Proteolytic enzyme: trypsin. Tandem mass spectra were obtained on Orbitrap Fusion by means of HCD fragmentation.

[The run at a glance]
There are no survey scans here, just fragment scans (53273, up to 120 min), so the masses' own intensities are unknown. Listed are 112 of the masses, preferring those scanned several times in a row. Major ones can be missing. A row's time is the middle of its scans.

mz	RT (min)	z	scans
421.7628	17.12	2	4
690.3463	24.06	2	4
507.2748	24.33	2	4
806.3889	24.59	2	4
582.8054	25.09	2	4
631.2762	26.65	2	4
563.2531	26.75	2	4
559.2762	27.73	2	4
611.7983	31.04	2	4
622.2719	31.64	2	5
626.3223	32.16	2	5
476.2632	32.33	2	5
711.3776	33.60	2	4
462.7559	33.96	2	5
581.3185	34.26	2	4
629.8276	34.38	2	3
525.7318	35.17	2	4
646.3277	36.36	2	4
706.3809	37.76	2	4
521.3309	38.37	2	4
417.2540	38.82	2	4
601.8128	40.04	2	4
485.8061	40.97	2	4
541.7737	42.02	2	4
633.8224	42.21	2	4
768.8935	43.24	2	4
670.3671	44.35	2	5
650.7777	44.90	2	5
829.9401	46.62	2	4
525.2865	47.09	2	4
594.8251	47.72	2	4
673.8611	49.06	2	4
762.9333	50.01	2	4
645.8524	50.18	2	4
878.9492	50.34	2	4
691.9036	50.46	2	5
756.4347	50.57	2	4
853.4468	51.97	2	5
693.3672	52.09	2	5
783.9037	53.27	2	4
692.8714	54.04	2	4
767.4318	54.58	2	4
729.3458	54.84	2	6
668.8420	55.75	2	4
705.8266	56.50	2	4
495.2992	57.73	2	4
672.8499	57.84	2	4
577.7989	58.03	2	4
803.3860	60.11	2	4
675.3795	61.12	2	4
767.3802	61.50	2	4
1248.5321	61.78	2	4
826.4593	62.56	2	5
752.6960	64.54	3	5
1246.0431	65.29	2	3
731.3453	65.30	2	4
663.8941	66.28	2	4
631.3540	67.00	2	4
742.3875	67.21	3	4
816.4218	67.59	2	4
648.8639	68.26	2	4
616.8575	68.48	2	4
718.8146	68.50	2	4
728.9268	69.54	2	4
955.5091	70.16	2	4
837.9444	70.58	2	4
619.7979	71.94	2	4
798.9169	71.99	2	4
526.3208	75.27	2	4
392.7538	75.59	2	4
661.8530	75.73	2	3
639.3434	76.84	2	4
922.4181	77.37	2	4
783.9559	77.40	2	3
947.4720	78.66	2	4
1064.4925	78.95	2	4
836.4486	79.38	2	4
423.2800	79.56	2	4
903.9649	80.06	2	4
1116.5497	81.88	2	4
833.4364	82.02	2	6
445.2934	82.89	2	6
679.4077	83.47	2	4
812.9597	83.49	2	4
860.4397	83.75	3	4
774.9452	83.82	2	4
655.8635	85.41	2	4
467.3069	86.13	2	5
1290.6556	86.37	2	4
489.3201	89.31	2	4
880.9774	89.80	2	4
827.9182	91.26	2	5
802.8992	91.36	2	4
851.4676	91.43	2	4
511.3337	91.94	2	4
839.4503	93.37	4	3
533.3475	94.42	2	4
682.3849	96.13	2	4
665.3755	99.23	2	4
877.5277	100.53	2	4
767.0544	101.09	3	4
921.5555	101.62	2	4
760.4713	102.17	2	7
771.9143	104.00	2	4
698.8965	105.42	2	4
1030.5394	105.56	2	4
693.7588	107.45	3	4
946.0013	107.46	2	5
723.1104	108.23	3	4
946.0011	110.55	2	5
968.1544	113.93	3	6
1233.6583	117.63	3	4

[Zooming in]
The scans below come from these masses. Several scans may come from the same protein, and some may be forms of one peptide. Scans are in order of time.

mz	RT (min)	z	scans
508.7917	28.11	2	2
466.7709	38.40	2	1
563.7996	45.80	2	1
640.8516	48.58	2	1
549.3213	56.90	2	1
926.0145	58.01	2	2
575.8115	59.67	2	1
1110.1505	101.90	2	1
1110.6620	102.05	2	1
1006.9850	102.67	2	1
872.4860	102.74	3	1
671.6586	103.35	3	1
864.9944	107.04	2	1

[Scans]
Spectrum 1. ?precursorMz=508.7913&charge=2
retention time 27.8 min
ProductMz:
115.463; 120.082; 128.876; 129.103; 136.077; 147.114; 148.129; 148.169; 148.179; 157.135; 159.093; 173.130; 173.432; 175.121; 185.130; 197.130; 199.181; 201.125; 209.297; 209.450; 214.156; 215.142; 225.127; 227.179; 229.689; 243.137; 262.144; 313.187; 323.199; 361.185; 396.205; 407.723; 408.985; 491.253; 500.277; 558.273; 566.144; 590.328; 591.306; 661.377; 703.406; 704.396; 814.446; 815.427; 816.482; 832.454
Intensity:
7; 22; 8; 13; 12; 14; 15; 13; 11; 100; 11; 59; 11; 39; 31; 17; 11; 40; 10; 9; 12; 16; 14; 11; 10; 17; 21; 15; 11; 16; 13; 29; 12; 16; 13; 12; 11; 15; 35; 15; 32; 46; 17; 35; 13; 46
Fragment annotation:
147.114 y1
262.144 y2
591.306 y5
704.396 y6
832.454 y7
185.130 b2
313.187 b3
129.103 y1-18
814.446 y7-18
815.427 y7-17
407.723 y7-18(2+)
157.135 a2
500.277 precursor-17(2+)
173.130 LS-28 internal
201.125 LS internal
215.142 LE-28 internal
225.127 LE-18 internal
243.137 LE internal
First choice: AIQLSLEDK (very high, 99%)

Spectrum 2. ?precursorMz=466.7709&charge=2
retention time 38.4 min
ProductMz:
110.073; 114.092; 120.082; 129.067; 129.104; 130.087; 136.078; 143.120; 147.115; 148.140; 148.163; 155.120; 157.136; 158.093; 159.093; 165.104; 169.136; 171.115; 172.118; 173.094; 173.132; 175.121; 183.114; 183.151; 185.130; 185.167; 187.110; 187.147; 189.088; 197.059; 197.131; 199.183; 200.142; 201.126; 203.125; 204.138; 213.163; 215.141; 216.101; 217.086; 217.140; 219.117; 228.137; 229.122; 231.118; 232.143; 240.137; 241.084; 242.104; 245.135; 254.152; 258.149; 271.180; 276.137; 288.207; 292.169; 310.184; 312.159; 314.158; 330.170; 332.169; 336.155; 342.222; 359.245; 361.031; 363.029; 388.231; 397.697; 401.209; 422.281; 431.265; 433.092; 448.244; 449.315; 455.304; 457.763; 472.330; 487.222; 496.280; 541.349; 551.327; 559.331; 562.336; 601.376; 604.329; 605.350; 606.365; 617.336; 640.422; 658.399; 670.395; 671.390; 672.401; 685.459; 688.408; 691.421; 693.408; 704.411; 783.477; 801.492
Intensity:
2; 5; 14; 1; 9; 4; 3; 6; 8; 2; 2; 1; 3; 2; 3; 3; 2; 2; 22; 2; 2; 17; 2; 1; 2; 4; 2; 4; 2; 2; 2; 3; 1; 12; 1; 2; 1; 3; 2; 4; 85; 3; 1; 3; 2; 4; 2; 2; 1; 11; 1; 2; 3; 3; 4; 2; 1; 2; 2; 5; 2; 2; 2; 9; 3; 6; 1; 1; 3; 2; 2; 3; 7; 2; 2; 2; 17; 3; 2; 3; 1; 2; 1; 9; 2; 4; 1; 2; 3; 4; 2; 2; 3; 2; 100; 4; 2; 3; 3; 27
Fragment annotation:
175.121 y1
288.207 y2
359.245 y3
472.330 y4
601.376 y5
688.408 y6
801.492 y7
245.135 b2
332.169 b3
158.093 y1-17
271.180 y2-17
342.222 y3-17
455.304 y4-17
670.395 y6-18
783.477 y7-18
314.158 b3-18
217.140 a2
457.763 precursor-18(2+)
157.136 LA-28 internal
173.132 LS-28 internal
183.114 LS-18 internal
185.130 LA internal
189.088 SE-28 internal
201.126 LS internal
217.086 SE internal
312.159 LSE-18 internal
330.170 LSE internal
401.209 SELA internal
First choice: MLSELAIR (very high, 99%)

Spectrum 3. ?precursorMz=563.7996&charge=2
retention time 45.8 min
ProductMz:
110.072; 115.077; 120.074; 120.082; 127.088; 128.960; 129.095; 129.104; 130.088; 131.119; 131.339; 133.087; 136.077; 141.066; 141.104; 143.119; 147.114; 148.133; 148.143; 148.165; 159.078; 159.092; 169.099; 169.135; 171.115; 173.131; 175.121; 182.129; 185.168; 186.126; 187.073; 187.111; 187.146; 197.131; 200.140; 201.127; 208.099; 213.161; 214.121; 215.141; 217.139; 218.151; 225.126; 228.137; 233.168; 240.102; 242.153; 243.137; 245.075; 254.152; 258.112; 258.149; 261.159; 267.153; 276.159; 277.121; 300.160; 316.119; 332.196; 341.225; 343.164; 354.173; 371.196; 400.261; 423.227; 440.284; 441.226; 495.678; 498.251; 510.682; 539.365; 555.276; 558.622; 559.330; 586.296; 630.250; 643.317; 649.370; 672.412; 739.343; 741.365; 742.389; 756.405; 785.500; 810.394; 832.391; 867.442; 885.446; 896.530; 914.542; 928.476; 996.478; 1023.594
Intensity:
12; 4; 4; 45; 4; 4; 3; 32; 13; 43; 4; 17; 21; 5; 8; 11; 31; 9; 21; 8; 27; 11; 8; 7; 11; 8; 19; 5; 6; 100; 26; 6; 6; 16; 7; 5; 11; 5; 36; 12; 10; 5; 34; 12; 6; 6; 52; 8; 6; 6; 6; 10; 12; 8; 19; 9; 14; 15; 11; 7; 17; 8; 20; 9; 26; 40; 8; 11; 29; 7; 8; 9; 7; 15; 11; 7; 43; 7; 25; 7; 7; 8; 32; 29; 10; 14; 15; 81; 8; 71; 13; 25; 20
Fragment annotation:
147.114 y1
276.159 y2
423.227 y3
586.296 y4
643.317 y5
756.405 y6
885.446 y7
242.153 b2
371.196 b3
129.104 y1-18
130.088 y1-17
258.149 y2-18
867.442 y7-18
996.478 y8-17
498.251 y8-18(2+)
225.126 b2-17
354.173 b3-17
300.160 ELG internal
120.082 imm. F
136.077 imm. Y
First choice: LQELGYFEK (very high, 99%)

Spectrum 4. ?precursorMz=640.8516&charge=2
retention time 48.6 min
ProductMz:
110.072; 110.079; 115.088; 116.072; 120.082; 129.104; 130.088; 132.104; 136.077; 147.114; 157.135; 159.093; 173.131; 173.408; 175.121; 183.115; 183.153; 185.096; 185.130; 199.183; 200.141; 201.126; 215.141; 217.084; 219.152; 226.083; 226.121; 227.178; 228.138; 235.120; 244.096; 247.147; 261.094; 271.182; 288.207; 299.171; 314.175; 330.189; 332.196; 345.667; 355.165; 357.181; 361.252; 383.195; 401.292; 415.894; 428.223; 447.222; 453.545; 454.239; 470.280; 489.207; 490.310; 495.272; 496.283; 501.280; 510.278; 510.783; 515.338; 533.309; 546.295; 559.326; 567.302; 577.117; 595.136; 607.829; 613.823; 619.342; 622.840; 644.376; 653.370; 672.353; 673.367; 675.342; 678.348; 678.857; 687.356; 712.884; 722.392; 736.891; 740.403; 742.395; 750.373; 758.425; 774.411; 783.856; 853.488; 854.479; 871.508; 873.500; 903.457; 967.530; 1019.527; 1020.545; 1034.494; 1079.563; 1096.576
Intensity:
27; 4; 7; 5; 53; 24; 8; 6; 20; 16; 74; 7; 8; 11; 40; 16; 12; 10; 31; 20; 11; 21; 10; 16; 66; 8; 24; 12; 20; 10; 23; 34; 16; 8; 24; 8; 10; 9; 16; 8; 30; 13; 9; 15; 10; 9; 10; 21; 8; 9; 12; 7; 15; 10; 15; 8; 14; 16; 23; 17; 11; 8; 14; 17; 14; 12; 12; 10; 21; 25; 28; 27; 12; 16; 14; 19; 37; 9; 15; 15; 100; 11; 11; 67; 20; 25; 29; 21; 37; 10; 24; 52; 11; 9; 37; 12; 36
Fragment annotation:
175.121 y1
288.207 y2
653.370 y5
740.403 y6
853.488 y7
967.530 y8
1096.576 y9
185.130 b2
314.175 b3
428.223 b4
271.182 y2-17
722.392 y6-18
157.135 a2
357.181 LEN internal
136.077 imm. Y
First choice: ALENLSYTTLR (very high, 99%)
Likely also present: FVMEVEVDGQK (2+, m/z 640.82): y1 147.114, b2 247.147, y3 332.196, y4 447.222, y5 546.295, y6 675.342, y7 774.411, y8 903.457, y9 1034.494

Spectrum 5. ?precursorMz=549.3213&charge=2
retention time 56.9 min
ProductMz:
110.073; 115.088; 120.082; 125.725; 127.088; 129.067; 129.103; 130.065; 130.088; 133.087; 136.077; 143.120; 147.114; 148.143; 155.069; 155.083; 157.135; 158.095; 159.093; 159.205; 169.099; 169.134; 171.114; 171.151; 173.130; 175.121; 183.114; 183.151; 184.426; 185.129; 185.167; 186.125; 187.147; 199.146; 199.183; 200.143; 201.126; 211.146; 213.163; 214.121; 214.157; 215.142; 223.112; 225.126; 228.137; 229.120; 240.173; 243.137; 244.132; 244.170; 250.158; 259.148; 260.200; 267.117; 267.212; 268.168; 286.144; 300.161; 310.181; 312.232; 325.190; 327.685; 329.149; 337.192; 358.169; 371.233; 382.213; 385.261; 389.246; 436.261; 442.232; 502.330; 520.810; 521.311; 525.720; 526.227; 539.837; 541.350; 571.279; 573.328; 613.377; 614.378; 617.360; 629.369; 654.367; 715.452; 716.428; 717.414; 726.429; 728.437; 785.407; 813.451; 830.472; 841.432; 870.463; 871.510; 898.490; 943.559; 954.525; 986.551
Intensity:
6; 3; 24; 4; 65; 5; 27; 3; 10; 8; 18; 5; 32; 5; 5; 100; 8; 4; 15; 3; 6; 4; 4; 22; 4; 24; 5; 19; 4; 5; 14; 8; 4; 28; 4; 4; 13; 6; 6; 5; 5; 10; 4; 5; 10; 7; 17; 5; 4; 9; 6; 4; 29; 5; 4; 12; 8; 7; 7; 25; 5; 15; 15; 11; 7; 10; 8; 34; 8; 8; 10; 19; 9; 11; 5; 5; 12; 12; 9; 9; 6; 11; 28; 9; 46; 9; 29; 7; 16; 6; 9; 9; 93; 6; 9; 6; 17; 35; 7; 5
Fragment annotation:
147.114 y1
260.200 y2
389.246 y3
502.330 y4
617.360 y5
716.428 y6
830.472 y7
943.559 y8
520.810 y9(2+)
155.083 b2
268.168 b3
382.213 b4
129.103 y1-18
130.088 y1-17
371.233 y3-18
813.451 y7-17
250.158 b3-18
127.088 a2
240.173 a3
325.190 PIN internal
329.149 NVD internal
442.232 INVD internal
521.311 y9(2+) M+1
First choice: GPINVDLELK (very high, 99%)

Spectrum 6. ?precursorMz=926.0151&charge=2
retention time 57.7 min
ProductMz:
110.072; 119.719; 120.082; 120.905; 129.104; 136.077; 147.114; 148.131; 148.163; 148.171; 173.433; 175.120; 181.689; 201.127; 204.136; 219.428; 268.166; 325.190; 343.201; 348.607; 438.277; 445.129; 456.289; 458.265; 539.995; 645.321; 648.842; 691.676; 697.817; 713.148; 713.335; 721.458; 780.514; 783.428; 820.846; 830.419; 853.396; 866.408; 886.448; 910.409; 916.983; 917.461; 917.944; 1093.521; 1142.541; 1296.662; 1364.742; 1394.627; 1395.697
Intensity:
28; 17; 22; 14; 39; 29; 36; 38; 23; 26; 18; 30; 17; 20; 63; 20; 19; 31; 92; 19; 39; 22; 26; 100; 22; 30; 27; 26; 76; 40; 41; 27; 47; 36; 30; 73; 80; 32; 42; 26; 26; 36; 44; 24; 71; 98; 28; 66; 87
Fragment annotation:
147.114 y1
204.136 y2
1296.662 y12
648.842 y12(2+)
783.428 y15(2+)
343.201 b4
456.289 b5
129.104 y1-18
268.166 b3-18
325.190 b4-18
438.277 b5-18
916.983 precursor-18(2+)
110.072 imm. H
First choice: ATIGIVGNEEHSLVNIGK (high, 90%)

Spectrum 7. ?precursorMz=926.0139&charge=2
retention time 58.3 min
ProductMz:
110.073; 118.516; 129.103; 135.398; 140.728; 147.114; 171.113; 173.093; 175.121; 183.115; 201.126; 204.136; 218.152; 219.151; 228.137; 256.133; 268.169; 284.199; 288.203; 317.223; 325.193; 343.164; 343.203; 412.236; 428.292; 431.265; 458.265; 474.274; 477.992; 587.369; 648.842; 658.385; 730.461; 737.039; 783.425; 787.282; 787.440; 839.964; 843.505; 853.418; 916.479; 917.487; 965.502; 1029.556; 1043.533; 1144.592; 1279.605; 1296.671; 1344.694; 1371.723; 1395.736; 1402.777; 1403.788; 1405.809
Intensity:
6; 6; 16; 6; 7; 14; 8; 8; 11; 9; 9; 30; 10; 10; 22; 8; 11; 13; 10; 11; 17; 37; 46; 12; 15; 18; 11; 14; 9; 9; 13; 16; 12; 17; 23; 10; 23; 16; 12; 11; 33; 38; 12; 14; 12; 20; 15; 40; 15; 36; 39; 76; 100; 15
The same precursor as scan 6. Shared peaks include scan 6's b4, y1, y2, y12, y12(2+) and y15(2+).
Fragment annotation:
147.114 y1
204.136 y2
317.223 y3
431.265 y4
730.461 y7
1296.671 y12
648.842 y12(2+)
1395.736 y13
783.425 y15(2+)
839.964 y16(2+)
173.093 b2
343.203 b4
129.103 y1-18
268.169 b3-18
325.193 b4-18
917.487 precursor-17(2+)
284.199 IGI internal
110.073 imm. H
First choice: ATIGIVGNEEHSLVNIGK (very high, 99%)

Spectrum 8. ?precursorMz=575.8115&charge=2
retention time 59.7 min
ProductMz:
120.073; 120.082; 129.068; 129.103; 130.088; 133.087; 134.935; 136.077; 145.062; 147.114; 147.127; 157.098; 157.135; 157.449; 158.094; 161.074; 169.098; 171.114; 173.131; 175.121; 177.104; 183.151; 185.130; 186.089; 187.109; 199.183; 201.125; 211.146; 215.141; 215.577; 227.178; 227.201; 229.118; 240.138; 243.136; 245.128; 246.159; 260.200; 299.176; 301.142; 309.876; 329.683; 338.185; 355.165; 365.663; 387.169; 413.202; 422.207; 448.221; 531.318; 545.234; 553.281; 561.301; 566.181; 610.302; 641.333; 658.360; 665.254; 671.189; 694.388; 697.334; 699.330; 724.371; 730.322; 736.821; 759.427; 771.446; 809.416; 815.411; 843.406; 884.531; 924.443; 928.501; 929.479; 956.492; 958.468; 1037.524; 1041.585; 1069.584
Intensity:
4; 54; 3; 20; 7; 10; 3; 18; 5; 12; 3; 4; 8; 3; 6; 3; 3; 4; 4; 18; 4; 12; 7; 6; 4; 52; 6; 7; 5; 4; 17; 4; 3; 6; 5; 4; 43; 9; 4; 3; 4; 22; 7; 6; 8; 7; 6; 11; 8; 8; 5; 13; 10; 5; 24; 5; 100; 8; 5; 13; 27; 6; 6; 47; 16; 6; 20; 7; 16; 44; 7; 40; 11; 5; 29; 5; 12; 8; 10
Fragment annotation:
147.114 y1
260.200 y2
531.318 y5
694.388 y6
809.416 y7
924.443 y8
1037.524 y9
227.178 b2
129.103 y1-18
130.088 y1-17
199.183 a2
136.077 imm. Y
First choice: LLDDYGDVLK (very high, 99%)
Likely also present: RDDGTGQLLLPLSDAR (3+, m/z 576.31): y1 175.121, y2 246.159, b3 387.169, y4 448.221, b5 545.234, y5 561.301, y6 658.360, b7 730.322, y7 771.446, b8 843.406, y8 884.531, b9 956.492

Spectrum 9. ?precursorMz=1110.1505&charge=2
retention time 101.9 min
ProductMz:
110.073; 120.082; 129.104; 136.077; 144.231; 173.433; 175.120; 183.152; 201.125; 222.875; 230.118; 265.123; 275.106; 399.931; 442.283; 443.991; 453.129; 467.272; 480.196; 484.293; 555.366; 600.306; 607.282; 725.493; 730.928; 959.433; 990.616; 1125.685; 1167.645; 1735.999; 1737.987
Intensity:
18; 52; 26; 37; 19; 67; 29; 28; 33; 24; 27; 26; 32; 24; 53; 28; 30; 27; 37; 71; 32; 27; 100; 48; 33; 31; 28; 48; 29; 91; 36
Fragment annotation:
175.120 y1
442.283 y4
555.366 y5
1125.685 y11
1735.999 y17
484.293 b5
467.272 b5-17
First choice: KAVNAPLETGITAIDAVLPIGR (low, 60%)

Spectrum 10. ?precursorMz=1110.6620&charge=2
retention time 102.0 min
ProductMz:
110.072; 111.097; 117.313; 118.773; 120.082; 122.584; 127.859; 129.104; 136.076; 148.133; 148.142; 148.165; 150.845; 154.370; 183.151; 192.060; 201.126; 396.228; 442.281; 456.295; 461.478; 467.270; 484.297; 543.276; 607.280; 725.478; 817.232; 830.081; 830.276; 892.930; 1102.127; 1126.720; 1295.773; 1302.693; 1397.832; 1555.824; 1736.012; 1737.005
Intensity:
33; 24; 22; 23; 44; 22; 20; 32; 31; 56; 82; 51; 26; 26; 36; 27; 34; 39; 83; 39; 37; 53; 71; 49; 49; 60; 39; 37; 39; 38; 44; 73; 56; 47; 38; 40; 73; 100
Fragment annotation:
442.281 y4
725.478 y7
1295.773 y13
1736.012 y17
484.297 b5
396.228 b4-17
467.270 b5-17
456.295 a5
1737.005 y17 M+1
First choice: KAVNAPLETGITAIDAVLPIGR picked at isotope +1 (low, 60%)

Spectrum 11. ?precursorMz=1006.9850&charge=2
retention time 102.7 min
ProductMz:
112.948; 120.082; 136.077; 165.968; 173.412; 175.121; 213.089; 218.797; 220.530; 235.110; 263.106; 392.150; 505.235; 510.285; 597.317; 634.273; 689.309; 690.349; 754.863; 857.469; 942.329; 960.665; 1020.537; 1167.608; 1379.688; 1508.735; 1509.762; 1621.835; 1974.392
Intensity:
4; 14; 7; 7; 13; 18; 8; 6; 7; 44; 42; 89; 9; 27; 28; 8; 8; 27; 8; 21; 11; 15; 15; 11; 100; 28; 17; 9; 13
Fragment annotation:
175.121 y1
510.285 y4
597.317 y5
857.469 y7
1020.537 y8
1167.608 y9
1379.688 y11
690.349 y11(2+)
1508.735 y12
263.106 b2
392.150 b3
505.235 b4
634.273 b5
235.110 a2
213.089 PD internal
120.082 imm. F
136.077 imm. Y
First choice: DFEIEPDFYFLSPTHR (very high, 99%)

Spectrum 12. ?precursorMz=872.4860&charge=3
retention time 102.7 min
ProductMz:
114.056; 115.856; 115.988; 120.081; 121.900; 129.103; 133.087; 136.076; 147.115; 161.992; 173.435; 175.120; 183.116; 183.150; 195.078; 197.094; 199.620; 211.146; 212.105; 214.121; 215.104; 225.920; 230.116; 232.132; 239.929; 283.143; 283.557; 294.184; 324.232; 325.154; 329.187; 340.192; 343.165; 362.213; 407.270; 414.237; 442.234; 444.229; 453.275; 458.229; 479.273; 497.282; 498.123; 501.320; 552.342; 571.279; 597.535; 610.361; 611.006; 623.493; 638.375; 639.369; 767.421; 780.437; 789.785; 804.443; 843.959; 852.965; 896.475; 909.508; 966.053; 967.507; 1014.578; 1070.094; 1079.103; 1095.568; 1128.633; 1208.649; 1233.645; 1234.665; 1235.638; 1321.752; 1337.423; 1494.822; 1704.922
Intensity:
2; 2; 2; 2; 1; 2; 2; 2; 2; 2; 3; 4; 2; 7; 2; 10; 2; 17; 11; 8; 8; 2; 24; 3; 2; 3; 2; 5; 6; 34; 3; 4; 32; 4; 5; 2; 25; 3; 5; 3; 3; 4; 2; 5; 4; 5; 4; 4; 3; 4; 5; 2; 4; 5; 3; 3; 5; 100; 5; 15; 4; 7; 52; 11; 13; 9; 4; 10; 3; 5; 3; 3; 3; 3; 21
Fragment annotation: none made
First choice: no confident match

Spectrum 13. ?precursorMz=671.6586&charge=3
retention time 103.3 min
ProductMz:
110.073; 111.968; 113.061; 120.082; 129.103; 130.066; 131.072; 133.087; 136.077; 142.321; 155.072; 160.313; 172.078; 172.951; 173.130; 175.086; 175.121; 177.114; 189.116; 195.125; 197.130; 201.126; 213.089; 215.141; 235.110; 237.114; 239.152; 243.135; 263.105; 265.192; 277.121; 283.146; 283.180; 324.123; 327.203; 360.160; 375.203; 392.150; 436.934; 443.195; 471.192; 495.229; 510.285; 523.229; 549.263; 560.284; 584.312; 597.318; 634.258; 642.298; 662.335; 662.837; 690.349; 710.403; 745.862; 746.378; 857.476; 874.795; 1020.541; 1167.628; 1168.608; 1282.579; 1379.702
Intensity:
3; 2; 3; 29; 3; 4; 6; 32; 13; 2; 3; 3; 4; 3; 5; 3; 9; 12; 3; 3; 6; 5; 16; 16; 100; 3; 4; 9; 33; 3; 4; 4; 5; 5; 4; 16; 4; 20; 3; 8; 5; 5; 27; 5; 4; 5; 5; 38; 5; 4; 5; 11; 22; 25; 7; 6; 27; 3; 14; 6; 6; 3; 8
The same neutral mass as scan 11, in a different charge state. The peaks in common include scan 11's b3, y1, y4, y5, y7, y8, y11 and y11(2+).
Fragment annotation:
175.121 y1
510.285 y4
597.318 y5
710.403 y6
857.476 y7
1020.541 y8
584.312 y9(2+)
1379.702 y11
690.349 y11(2+)
263.105 b2
392.150 b3
745.862 y12-18(2+)
235.110 a2
173.130 LS-28 internal
201.126 LS internal
213.089 PD internal
215.141 EI-28 internal
243.135 EI internal
277.121 FE internal
360.160 PDF internal
523.229 PDFY internal
110.073 imm. H
120.082 imm. F
136.077 imm. Y
First choice: DFEIEPDFYFLSPTHR (very high, 99%)

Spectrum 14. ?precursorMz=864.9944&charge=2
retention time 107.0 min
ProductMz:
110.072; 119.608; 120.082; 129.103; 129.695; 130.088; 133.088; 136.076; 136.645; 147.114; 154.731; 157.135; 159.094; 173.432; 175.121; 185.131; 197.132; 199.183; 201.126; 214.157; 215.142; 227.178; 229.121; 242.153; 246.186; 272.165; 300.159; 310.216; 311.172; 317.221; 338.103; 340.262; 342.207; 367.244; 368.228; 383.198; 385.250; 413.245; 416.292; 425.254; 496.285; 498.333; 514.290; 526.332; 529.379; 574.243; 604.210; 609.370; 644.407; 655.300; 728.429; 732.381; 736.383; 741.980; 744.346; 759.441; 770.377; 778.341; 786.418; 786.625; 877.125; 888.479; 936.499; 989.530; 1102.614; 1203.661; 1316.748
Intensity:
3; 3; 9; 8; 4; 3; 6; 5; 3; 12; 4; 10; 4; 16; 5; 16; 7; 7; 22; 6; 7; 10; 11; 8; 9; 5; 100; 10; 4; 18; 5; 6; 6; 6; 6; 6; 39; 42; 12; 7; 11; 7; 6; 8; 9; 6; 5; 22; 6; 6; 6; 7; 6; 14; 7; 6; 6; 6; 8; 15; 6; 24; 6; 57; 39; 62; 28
Fragment annotation:
147.114 y1
246.186 y2
317.221 y3
416.292 y4
529.379 y5
644.407 y6
759.441 y7
888.479 y8
989.530 y9
1102.614 y10
1203.661 y11
1316.748 y12
185.131 b2
300.159 b3
413.245 b4
526.332 b5
129.103 y1-18
130.088 y1-17
609.370 b6-18
157.135 a2
272.165 a3
385.250 a4
498.333 a5
197.132 LT-18 internal
199.183 IL-28 internal
201.126 DI-28 internal
215.142 LT internal
227.178 IL internal
229.121 DI internal
342.207 DIL internal
First choice: LADILTLTEDDLVAVK (very high, 99%)

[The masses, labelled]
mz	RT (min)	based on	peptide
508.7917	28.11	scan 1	AIQLSLEDK
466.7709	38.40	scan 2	MLSELAIR
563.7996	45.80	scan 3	LQELGYFEK
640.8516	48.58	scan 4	ALENLSYTTLR
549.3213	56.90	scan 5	GPINVDLELK
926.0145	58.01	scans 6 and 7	ATIGIVGNEEHSLVNIGK
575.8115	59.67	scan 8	LLDDYGDVLK
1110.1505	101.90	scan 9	KAVNAPLETGITAIDAVLPIGR (uncertain)
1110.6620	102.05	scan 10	KAVNAPLETGITAIDAVLPIGR picked at isotope +1 (uncertain)
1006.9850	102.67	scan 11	DFEIEPDFYFLSPTHR
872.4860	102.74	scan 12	unknown
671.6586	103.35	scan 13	DFEIEPDFYFLSPTHR
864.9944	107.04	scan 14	LADILTLTEDDLVAVK